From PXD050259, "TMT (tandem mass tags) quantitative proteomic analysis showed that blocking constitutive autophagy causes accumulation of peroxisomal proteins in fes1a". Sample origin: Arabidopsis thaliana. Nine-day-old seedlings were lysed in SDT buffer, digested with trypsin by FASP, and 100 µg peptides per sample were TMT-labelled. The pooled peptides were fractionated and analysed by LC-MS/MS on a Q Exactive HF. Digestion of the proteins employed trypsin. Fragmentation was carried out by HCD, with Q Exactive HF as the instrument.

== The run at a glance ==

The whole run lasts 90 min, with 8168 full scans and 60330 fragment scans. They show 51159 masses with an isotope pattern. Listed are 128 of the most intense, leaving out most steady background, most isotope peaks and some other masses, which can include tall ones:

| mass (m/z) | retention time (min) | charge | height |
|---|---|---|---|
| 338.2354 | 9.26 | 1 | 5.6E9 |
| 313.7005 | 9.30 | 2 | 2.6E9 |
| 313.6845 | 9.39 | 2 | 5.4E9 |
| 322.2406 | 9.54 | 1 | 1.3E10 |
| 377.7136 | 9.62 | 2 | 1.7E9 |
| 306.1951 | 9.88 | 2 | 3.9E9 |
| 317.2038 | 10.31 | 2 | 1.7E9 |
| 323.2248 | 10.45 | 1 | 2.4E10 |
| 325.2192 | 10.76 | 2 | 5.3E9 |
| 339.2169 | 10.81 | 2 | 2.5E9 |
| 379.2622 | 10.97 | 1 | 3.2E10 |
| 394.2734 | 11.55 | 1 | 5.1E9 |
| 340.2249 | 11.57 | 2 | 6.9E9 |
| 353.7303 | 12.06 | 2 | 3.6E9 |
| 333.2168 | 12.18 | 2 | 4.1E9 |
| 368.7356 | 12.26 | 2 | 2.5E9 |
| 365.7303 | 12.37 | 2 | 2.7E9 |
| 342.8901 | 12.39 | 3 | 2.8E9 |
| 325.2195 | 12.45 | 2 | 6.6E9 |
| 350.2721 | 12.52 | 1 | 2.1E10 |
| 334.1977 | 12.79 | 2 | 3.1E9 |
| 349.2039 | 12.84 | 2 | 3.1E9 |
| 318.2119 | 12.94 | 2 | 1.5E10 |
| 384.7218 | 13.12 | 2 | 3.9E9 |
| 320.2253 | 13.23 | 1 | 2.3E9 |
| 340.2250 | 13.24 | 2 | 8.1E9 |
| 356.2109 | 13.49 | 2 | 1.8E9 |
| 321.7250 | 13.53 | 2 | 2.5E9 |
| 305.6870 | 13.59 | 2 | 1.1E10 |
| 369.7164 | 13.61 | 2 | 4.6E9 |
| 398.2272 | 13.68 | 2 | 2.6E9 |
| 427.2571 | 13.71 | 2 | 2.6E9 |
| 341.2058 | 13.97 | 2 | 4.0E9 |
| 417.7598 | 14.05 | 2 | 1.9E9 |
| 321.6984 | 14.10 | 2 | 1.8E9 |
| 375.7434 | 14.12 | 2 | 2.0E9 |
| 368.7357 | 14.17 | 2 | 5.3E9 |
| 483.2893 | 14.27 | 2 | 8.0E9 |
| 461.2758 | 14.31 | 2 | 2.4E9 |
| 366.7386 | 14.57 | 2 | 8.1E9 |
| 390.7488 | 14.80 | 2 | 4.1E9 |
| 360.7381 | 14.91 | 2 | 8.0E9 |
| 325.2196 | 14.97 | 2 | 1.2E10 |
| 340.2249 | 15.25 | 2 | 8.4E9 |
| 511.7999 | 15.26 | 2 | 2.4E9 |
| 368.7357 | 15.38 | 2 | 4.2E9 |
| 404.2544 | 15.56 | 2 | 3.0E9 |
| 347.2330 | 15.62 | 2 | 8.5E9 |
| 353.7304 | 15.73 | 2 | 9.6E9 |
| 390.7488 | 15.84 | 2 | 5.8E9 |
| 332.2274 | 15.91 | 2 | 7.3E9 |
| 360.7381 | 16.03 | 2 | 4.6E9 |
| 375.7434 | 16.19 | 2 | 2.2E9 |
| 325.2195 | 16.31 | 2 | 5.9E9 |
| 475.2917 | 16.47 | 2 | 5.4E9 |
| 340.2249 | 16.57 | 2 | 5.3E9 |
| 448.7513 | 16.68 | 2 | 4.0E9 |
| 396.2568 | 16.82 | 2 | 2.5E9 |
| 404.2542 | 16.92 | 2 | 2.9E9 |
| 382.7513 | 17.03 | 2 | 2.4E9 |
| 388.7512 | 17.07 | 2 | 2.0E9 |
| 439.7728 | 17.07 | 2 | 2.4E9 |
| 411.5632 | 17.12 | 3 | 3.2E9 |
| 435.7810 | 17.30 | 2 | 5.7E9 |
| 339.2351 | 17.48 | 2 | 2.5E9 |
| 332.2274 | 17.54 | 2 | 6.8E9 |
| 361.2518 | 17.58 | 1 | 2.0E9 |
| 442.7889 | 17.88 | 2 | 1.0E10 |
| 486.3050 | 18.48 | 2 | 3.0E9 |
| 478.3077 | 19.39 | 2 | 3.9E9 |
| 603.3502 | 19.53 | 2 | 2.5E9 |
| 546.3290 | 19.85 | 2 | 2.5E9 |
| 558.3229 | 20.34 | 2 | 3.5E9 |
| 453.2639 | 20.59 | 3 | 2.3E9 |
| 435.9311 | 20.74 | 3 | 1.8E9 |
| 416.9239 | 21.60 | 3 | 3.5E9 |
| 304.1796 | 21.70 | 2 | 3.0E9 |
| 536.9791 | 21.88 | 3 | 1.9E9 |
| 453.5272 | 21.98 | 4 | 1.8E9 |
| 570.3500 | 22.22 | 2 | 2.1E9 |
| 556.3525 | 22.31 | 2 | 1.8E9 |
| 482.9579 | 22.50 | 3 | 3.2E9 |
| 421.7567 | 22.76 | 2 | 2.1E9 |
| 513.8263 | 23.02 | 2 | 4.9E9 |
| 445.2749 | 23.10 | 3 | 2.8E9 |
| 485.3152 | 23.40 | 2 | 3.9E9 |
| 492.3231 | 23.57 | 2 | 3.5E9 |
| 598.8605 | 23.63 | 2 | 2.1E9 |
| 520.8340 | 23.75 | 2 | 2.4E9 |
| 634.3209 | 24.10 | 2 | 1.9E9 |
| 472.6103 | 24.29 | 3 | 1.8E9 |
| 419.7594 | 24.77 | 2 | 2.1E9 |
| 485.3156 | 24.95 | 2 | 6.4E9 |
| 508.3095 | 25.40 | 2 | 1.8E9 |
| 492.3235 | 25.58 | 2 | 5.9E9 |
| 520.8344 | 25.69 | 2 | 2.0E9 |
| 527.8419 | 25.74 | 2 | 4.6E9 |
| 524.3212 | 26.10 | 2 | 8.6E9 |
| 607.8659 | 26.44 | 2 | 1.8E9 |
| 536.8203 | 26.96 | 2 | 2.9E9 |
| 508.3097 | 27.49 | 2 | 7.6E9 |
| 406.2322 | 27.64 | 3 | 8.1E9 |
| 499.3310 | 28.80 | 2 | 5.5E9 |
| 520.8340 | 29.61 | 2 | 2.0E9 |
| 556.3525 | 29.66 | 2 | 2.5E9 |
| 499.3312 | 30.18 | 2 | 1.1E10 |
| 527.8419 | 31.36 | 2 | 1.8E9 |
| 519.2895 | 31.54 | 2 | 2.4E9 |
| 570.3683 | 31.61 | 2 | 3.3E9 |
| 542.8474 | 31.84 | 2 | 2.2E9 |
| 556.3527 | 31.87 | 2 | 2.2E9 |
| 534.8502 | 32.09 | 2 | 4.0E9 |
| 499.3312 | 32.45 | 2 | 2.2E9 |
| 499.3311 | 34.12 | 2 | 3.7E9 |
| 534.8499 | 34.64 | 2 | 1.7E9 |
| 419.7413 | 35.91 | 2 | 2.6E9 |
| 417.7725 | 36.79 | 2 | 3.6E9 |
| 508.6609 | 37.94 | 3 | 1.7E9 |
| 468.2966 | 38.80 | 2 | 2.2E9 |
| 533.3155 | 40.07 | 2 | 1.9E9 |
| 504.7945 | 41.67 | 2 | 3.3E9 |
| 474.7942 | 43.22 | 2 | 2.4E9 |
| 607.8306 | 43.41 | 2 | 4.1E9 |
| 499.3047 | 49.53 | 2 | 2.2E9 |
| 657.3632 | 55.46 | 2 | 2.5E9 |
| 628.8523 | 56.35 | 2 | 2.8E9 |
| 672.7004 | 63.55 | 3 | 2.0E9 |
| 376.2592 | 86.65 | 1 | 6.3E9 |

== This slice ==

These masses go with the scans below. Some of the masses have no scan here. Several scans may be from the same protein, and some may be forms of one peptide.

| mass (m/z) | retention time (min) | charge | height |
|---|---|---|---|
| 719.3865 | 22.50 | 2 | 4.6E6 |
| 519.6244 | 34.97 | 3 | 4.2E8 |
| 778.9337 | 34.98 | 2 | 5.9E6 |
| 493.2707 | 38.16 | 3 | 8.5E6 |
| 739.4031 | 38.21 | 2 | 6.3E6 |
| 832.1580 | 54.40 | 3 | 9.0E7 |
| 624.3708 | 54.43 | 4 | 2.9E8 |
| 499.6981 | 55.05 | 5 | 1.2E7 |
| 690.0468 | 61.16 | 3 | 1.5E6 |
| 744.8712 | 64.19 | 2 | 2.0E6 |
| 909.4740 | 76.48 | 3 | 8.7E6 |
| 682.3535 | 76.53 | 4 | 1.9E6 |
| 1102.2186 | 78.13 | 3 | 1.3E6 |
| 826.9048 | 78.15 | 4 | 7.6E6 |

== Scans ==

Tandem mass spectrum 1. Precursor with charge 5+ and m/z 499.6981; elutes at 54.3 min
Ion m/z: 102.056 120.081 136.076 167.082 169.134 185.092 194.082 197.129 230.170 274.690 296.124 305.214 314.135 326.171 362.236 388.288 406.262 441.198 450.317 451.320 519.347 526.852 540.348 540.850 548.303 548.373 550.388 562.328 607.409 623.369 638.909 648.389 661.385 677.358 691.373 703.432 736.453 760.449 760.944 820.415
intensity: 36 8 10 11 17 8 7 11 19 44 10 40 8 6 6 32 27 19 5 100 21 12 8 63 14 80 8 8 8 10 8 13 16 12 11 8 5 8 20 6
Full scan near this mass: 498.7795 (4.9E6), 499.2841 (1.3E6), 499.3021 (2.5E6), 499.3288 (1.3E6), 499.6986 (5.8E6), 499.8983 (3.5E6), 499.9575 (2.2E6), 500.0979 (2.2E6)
First choice: [TMTpro]-TIEK[TMTpro]PVEDPSELPK[TMTpro]
Posterior probability: 0.99
Protein: Glutamine synthetase, chloroplastic/mitochondrial (GLN2, Q43127)
Matched peaks:
102.056 imm(E)
167.082 internal PS-18
169.134 internal PV-28
185.092 internal PS
197.129 internal PV
274.690 y2^2
296.124 internal PSE-18
305.214 whole tag
314.135 internal PSE
326.171 internal PVE
406.262 b1
441.198 internal PVED
451.320 y1
519.347 b2
540.850 b4^2
548.373 y2
638.909 b6^2
648.389 b3
703.432 b7^2
760.944 b8^2

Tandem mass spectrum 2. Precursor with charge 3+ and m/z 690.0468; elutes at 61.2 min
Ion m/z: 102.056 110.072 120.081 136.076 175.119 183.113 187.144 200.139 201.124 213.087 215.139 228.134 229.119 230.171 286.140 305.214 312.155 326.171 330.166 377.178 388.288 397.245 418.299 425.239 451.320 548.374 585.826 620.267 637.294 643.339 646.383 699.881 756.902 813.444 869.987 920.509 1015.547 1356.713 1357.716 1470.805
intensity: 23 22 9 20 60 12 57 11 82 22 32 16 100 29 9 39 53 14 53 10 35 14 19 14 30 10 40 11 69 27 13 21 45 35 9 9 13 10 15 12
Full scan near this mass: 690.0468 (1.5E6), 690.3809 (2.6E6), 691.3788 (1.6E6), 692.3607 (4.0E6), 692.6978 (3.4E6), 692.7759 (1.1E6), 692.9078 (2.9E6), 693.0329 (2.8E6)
First choice: VETLLNLDTK[TMTpro]PYSDR
Posterior probability: 0.99
Protein: Glutamine synthetase, chloroplastic/mitochondrial (GLN2, Q43127)
Matched peaks:
102.056 imm(E)
136.076 imm(Y)
175.119 y1
187.144 internal TL-28
200.139 internal LN-28
201.124 a2
215.139 internal TL
228.134 internal LN
229.119 b2
305.214 whole tag
312.155 b3-18
330.166 b3
377.178 y3
425.239 b4-18
585.826 y7^2
620.267 y5-17
637.294 y5
643.339 y8^2
699.881 y9^2
756.902 y10^2
813.444 y11^2
869.987 y12^2
920.509 y13^2

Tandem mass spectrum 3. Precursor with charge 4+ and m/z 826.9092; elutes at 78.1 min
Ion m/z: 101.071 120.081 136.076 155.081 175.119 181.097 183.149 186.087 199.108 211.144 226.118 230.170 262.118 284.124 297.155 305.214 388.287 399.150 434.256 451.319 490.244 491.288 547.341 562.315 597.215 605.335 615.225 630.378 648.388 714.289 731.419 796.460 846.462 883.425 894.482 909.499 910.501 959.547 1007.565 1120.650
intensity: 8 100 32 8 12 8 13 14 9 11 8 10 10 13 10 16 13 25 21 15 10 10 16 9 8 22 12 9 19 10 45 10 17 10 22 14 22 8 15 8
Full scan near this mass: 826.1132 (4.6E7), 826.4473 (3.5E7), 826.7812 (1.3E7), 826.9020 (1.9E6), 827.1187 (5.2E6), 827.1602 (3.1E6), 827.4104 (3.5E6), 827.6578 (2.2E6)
First choice: [TMTpro]-WNYDGSSTGQAPGEDSEVILYPQAIFR
Posterior probability: 0.90
Protein: Glutamine synthetase, chloroplastic/mitochondrial (GLN2, Q43127)
Matched peaks:
101.071 imm(Q)
120.081 imm(F)
136.076 imm(Y)
155.081 internal PG
175.119 y1
186.087 internal GQ
226.118 internal PQ
284.124 internal PGE
297.155 internal QAP
305.214 whole tag
399.150 internal PGED
491.288 b1
605.335 b2
615.225 internal PGEDSE
731.419 y6
883.425 b4
894.482 y7
1007.565 y8
1120.650 y9

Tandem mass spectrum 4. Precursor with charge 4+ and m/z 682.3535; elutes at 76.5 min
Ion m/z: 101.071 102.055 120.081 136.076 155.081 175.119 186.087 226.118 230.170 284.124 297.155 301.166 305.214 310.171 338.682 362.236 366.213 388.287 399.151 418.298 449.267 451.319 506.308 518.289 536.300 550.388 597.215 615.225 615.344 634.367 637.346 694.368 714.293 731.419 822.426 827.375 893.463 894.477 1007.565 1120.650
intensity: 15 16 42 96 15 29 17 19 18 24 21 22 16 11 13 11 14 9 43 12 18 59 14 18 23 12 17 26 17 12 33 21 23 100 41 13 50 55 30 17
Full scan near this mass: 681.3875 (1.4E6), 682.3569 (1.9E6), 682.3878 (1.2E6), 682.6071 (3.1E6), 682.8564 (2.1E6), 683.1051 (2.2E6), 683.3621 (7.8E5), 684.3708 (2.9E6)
Relative to scan 3, the neutral mass is about 578.22 Da lighter. Shared peaks include that scan's y1, y6, y7, y8 and y9.
First choice: [TMTpro]-GSSTGQAPGEDSEVILYPQAIFR
Posterior probability: 0.99
Protein: Glutamine synthetase, chloroplastic/mitochondrial (GLN2, Q43127)
Matched peaks:
101.071 imm(Q)
102.055 imm(E)
120.081 imm(F)
136.076 imm(Y)
155.081 internal PG
175.119 y1
186.087 internal GQ
226.118 internal PQ
284.124 internal PGE
297.155 internal QAP
305.214 whole tag
362.236 b1
366.213 y6^2
399.151 internal PGED
449.267 b2
506.308 y4
518.289 b3-18
536.300 b3
615.225 internal PGEDSE
634.367 y5
637.346 b4
694.368 b5
731.419 y6
822.426 b6
893.463 b7
894.477 y7
1007.565 y8
1120.650 y9

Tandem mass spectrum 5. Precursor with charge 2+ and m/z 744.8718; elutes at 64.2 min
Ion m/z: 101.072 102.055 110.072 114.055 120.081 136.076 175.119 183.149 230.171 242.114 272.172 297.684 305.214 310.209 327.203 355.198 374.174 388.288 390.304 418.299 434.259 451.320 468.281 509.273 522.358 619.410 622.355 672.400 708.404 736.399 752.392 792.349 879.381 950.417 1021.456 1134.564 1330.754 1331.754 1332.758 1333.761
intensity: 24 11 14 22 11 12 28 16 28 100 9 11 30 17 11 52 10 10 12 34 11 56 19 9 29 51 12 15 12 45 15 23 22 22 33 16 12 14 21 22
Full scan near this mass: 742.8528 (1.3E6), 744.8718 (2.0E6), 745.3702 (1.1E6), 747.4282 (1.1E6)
First choice: [Acetyl]-AQILAASPTC[Carbamidomethyl]QMR
Posterior probability: 0.95
Protein: Glutamine synthetase, chloroplastic/mitochondrial (GLN2, Q43127)
Matched peaks:
101.072 imm(Q)
114.055 b1
175.119 y1
242.114 b2
327.203 a3
355.198 b3
468.281 b4
792.349 y6
879.381 y7
950.417 y8
1021.456 y9

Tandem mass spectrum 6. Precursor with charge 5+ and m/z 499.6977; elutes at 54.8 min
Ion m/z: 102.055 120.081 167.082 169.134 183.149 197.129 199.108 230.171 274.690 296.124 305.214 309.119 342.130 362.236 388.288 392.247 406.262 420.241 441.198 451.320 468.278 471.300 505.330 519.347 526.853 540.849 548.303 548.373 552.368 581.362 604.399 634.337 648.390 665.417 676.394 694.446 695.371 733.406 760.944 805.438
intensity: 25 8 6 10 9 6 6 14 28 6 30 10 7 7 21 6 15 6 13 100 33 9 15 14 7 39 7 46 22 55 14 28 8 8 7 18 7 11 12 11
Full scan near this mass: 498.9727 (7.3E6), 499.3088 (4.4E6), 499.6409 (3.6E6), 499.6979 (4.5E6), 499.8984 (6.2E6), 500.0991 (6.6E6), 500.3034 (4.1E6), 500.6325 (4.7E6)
Same precursor as scan 1. Recurring here: scan 1's b1, b2, b3, b4^2, b8^2, y1, y2 and y2^2.
First choice: [TMTpro]-TIEK[TMTpro]PVEDPSELPK[TMTpro]
Posterior probability: 0.99
Protein: Glutamine synthetase, chloroplastic/mitochondrial (GLN2, Q43127)
Matched peaks:
102.055 imm(E)
274.690 y2^2
305.214 whole tag
342.130 internal EDP
406.262 b1
441.198 internal PVED
451.320 y1
519.347 b2
540.849 b4^2
548.373 y2
648.390 b3
760.944 b8^2

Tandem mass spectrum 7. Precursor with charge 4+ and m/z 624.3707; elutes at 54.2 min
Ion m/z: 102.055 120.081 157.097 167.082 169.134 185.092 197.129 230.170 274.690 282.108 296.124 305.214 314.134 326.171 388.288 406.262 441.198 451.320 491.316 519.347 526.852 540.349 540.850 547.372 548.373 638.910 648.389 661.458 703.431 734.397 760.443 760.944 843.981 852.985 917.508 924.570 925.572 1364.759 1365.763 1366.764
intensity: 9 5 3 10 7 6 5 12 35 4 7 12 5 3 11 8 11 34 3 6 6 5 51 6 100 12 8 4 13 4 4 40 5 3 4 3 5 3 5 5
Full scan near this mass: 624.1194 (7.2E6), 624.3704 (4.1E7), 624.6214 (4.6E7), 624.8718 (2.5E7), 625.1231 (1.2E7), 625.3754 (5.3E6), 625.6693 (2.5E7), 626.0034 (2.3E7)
Same neutral mass as scan 1, at another charge and at about the same time. The peaks in common include scan 1's b3, b4^2, b6^2, b7^2, b8^2, y1, y2 and y2^2.
First choice: [TMTpro]-TIEK[TMTpro]PVEDPSELPK[TMTpro]
Posterior probability: 0.99
Protein: Glutamine synthetase, chloroplastic/mitochondrial (GLN2, Q43127)
Matched peaks:
102.055 imm(E)
157.097 internal PS-28
167.082 internal PS-18
169.134 internal PV-28
185.092 internal PS
197.129 internal PV
274.690 y2^2
296.124 internal PSE-18
305.214 whole tag
314.134 internal PSE
326.171 internal PVE
406.262 b1
441.198 internal PVED
451.320 y1
519.347 b2
540.850 b4^2
548.373 y2
638.910 b6^2
648.389 b3
661.458 y3
703.431 b7^2
760.944 b8^2
843.981 b10-18^2
852.985 b10^2
917.508 b11^2

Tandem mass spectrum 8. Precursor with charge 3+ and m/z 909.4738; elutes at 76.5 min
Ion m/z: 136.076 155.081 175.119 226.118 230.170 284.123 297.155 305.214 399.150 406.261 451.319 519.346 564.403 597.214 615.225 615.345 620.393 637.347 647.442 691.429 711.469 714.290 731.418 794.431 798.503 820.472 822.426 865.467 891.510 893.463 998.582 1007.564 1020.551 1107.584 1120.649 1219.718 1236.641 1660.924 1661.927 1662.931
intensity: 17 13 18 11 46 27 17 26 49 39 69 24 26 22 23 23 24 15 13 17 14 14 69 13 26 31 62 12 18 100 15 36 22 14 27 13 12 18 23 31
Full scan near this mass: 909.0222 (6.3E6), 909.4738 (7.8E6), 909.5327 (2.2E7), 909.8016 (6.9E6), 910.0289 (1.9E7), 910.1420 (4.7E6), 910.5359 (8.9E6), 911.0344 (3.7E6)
Same neutral mass as scan 4, at another charge and at about the same time. The peaks in common include that scan's b4, b6, b7, y1, y6, y8 and y9.
First choice: [TMTpro]-GSSTGQAPGEDSEVILYPQAIFR
Posterior probability: 0.90
Protein: Glutamine synthetase, chloroplastic/mitochondrial (GLN2, Q43127)
Matched peaks:
136.076 imm(Y)
175.119 y1
226.118 internal APG
284.123 internal PGE
297.155 internal QAP
305.214 whole tag
399.150 internal PGED
615.225 internal PGEDSE
637.347 b4
731.418 y6
794.431 a6
822.426 b6
865.467 a7
893.463 b7
1007.564 y8
1120.649 y9
1219.718 y10

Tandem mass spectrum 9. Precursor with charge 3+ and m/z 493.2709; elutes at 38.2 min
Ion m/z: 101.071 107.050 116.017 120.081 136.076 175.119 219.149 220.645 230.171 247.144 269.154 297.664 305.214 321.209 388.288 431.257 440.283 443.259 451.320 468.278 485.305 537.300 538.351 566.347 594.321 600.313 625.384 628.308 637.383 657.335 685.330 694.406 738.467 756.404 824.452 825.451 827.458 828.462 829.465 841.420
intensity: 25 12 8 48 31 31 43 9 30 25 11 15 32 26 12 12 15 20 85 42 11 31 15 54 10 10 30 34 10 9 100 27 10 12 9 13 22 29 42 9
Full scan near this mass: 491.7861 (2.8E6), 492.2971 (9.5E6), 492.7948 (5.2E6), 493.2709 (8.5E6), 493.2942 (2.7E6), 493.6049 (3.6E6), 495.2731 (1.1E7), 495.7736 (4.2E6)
First choice: [TMTpro]-YC[Carbamidomethyl]GVGADK[TMTpro]
Posterior probability: 0.99
Protein: Glutamine synthetase, chloroplastic/mitochondrial (GLN2, Q43127) (or a close relative)
Matched peaks:
136.076 imm(Y)
305.214 whole tag
440.283 a1
451.320 y1
468.278 b1
566.347 y2
600.313 a2
628.308 b2
637.383 y3
657.335 a3
685.330 b3
694.406 y4
841.420 b5

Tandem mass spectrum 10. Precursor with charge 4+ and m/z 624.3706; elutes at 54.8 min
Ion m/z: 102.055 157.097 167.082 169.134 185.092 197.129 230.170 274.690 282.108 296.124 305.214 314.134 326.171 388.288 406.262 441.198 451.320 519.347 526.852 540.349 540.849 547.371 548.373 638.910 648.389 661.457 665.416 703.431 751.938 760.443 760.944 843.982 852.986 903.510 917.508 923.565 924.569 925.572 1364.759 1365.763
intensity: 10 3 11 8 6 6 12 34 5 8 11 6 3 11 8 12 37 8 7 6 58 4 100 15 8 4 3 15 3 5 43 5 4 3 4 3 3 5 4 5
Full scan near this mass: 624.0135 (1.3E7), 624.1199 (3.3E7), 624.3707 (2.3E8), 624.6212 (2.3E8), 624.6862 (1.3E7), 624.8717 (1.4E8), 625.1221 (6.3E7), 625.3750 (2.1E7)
Same precursor as scan 7. Recurring here: scan 7's b7^2, b8^2, b10^2, b11^2, y1, y2, y2^2 and y3.
First choice: [TMTpro]-TIEK[TMTpro]PVEDPSELPK[TMTpro]
Posterior probability: 0.99
Protein: Glutamine synthetase, chloroplastic/mitochondrial (GLN2, Q43127)
Matched peaks:
102.055 imm(E)
157.097 internal PS-28
167.082 internal PS-18
169.134 internal PV-28
185.092 internal PS
197.129 internal PV
274.690 y2^2
296.124 internal PSE-18
305.214 whole tag
314.134 internal PSE
326.171 internal PVE
406.262 b1
441.198 internal PVED
451.320 y1
519.347 b2
540.849 b4^2
548.373 y2
638.910 b6^2
648.389 b3
661.457 y3
703.431 b7^2
751.938 b8-18^2
760.944 b8^2
843.982 b10-18^2
852.986 b10^2
917.508 b11^2

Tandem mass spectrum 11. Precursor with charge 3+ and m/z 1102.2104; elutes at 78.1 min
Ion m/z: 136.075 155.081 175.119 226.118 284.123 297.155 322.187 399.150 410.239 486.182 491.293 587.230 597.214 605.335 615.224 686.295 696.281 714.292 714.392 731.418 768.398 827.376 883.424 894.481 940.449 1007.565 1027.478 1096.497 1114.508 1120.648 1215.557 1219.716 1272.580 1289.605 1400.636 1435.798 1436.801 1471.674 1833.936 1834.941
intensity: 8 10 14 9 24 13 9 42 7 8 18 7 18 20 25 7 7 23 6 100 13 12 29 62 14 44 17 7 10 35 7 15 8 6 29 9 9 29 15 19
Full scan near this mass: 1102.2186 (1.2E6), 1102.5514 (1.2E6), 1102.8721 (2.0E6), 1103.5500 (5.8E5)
The same neutral mass as scan 3, at another charge and at about the same time. Shared peaks include scan 3's b1, b2, b4, y1, y6, y7, y8 and y9.
First choice: [TMTpro]-WNYDGSSTGQAPGEDSEVILYPQAIFR
Posterior probability: 0.99
Protein: Glutamine synthetase, chloroplastic/mitochondrial (GLN2, Q43127)
Matched peaks:
136.075 imm(Y)
155.081 internal PG
175.119 y1
226.118 internal PQ
284.123 internal PGE
297.155 internal QAP
322.187 y2
399.150 internal PGED
410.239 internal PQAI
486.182 internal PGEDS
491.293 b1
605.335 b2
615.224 internal PGEDSE
714.392 y6-17
731.418 y6
768.398 b3
883.424 b4
894.481 y7
940.449 b5
1007.565 y8
1027.478 b6
1096.497 b7-18
1114.508 b7
1120.648 y9
1215.557 b8
1219.716 y10
1272.580 b9
1400.636 b10
1435.798 y12
1436.801 y12 M+1
1471.674 b11
1833.936 y16
1834.941 y16 M+1

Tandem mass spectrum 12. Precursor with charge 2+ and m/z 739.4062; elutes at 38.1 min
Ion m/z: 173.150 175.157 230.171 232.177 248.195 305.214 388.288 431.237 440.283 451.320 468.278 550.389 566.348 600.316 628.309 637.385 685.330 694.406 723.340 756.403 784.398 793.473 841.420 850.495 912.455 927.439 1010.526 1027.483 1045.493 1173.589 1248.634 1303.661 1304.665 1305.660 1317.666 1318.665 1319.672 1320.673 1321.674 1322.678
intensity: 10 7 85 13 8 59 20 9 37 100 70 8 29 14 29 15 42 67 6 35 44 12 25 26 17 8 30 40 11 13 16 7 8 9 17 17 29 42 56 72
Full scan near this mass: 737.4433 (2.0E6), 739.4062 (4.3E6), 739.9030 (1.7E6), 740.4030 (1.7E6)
The same neutral mass as scan 9, in a different charge state and at about the same time. Recurring here: scan 9's b1, b2, b3, b5, y1, y2, y3 and y4.
First choice: [TMTpro]-YC[Carbamidomethyl]GVGADK[TMTpro]
Posterior probability: 0.99
Protein: Glutamine synthetase, chloroplastic/mitochondrial (GLN2, Q43127) (or a close relative)
Matched peaks:
305.214 whole tag
440.283 a1
451.320 y1
468.278 b1
566.348 y2
600.316 a2
628.309 b2
637.385 y3
685.330 b3
694.406 y4
756.403 a4
784.398 b4
793.473 y5
841.420 b5
850.495 y6
912.455 b6
1010.526 y7
1027.483 b7

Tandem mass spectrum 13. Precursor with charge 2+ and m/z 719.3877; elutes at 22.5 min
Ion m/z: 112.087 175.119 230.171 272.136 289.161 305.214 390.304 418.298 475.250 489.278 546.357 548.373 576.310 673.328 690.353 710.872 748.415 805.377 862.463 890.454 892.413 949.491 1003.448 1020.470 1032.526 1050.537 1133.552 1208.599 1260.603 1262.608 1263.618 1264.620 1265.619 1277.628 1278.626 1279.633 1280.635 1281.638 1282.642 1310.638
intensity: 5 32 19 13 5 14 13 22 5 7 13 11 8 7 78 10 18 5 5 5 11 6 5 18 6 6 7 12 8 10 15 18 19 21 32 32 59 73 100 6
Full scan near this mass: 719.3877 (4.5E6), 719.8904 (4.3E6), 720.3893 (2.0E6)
First choice: [TMTpro]-LQSDNSTVNR
Posterior probability: 0.99
Protein: Glutamine synthetase, chloroplastic/mitochondrial (GLN2, Q43127)
Matched peaks:
112.087 imm(R-17)
175.119 y1
272.136 y2-17
289.161 y2
305.214 whole tag
390.304 a1
418.298 b1
489.278 y4
546.357 b2
576.310 y5
673.328 y6-17
690.353 y6
710.872 parent-17^2
748.415 b4
805.377 y7
862.463 b5
892.413 y8
949.491 b6
1003.448 y9-17
1020.470 y9
1032.526 b7-18
1050.537 b7

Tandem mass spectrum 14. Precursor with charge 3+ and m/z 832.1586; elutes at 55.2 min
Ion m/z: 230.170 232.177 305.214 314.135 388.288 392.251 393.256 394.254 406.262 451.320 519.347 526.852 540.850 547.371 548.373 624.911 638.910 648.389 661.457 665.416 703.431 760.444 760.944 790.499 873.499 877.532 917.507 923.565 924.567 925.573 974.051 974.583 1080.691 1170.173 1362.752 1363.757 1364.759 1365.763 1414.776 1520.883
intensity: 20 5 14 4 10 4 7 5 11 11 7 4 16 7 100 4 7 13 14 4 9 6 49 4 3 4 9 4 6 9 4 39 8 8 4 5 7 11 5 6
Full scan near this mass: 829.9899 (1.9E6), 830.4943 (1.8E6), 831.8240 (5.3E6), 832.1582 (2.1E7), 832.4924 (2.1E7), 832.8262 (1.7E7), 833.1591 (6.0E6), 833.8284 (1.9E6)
The same neutral mass as scan 1, at another charge. Shared peaks include scan 1's b2, b3, b4^2, b6^2, b7^2, b8^2, y1 and y2.
First choice: [TMTpro]-TIEK[TMTpro]PVEDPSELPK[TMTpro]
Posterior probability: 0.99
Protein: Glutamine synthetase, chloroplastic/mitochondrial (GLN2, Q43127)
Matched peaks:
305.214 whole tag
314.135 internal PSE
406.262 b1
451.320 y1
519.347 b2
540.850 b4^2
548.373 y2
638.910 b6^2
648.389 b3
661.457 y3
703.431 b7^2
760.944 b8^2
790.499 y4
877.532 y5
917.507 b11^2
974.051 b12^2
974.583 y6
1080.691 b4
1414.776 y10
1520.883 b8

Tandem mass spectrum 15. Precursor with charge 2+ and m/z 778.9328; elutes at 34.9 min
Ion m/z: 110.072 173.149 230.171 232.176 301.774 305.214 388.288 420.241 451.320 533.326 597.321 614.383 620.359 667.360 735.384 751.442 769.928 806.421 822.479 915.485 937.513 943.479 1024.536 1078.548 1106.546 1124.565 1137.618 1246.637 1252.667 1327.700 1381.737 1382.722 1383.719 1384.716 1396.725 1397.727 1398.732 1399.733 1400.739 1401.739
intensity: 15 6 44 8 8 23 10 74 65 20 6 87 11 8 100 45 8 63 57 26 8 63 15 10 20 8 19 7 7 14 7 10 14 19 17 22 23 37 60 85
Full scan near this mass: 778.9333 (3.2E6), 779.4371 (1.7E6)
First choice: [TMTpro]-DISDAHYK[TMTpro]
Posterior probability: 0.99
Protein: Glutamine synthetase, chloroplastic/mitochondrial (GLN2, Q43127)
Matched peaks:
110.072 imm(H)
305.214 whole tag
420.241 b1
451.320 y1
533.326 b2
614.383 y2
620.359 b3
735.384 b4
751.442 y3
769.928 parent-18^2
806.421 b5
822.479 y4
915.485 a6
937.513 y5
943.479 b6
1024.536 y6
1078.548 a7
1106.546 b7
1137.618 y7

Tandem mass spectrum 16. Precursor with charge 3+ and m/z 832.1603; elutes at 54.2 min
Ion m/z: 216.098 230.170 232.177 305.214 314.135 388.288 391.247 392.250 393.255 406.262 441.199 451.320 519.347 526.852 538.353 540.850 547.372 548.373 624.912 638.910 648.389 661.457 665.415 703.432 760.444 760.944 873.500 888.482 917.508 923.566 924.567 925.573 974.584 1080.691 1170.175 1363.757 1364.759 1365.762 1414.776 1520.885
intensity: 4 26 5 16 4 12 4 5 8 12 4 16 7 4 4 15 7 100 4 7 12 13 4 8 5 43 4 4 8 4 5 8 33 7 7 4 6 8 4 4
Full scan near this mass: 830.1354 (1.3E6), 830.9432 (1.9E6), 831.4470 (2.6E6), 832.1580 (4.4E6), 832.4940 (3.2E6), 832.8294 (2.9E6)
The same neutral mass as scan 1, at another charge and at about the same time. Recurring here: scan 1's b2, b3, b4^2, b6^2, b7^2, b8^2, y1 and y2.
First choice: [TMTpro]-TIEK[TMTpro]PVEDPSELPK[TMTpro]
Posterior probability: 0.99
Protein: Glutamine synthetase, chloroplastic/mitochondrial (GLN2, Q43127)
Matched peaks:
305.214 whole tag
314.135 internal PSE
406.262 b1
441.199 internal PVED
451.320 y1
519.347 b2
540.850 b4^2
548.373 y2
638.910 b6^2
648.389 b3
661.457 y3
703.432 b7^2
760.944 b8^2
917.508 b11^2
974.584 y6
1080.691 b4
1414.776 y10
1520.885 b8

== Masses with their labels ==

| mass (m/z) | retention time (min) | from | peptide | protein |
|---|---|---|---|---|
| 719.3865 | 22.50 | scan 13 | [TMTpro]-LQSDNSTVNR | GLN2 |
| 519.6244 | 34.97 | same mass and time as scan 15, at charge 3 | [TMTpro]-DISDAHYK[TMTpro] | GLN2 |
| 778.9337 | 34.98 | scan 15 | [TMTpro]-DISDAHYK[TMTpro] | GLN2 |
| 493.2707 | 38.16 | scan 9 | [TMTpro]-YC[Carbamidomethyl]GVGADK[TMTpro] | GLN2 (or a close relative) |
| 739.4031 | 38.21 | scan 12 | [TMTpro]-YC[Carbamidomethyl]GVGADK[TMTpro] | GLN2 (or a close relative) |
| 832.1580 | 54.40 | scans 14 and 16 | [TMTpro]-TIEK[TMTpro]PVEDPSELPK[TMTpro] | GLN2 |
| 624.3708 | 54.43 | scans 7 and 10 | [TMTpro]-TIEK[TMTpro]PVEDPSELPK[TMTpro] | GLN2 |
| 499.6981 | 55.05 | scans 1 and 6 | [TMTpro]-TIEK[TMTpro]PVEDPSELPK[TMTpro] | GLN2 |
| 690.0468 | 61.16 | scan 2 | VETLLNLDTK[TMTpro]PYSDR | GLN2 |
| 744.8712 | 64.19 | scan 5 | [Acetyl]-AQILAASPTC[Carbamidomethyl]QMR | GLN2 |
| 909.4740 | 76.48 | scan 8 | [TMTpro]-GSSTGQAPGEDSEVILYPQAIFR | GLN2 |
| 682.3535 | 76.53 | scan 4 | [TMTpro]-GSSTGQAPGEDSEVILYPQAIFR | GLN2 |
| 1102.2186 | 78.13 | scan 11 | [TMTpro]-WNYDGSSTGQAPGEDSEVILYPQAIFR | GLN2 |
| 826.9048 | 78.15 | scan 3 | [TMTpro]-WNYDGSSTGQAPGEDSEVILYPQAIFR | GLN2 |

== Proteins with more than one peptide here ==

- Scans 1, 2, 3, 4, 5, 6, 7, 8, 9, 10, 11, 12, 13, 14, 15 and 16: 8 peptides of Glutamine synthetase, chloroplastic/mitochondrial (GLN2, Q43127). These scans cover residues 2-14, 52-76, 97-137, 216-223 and 228-235 of its 430 residues. 1 of the peptides could also come from a close relative.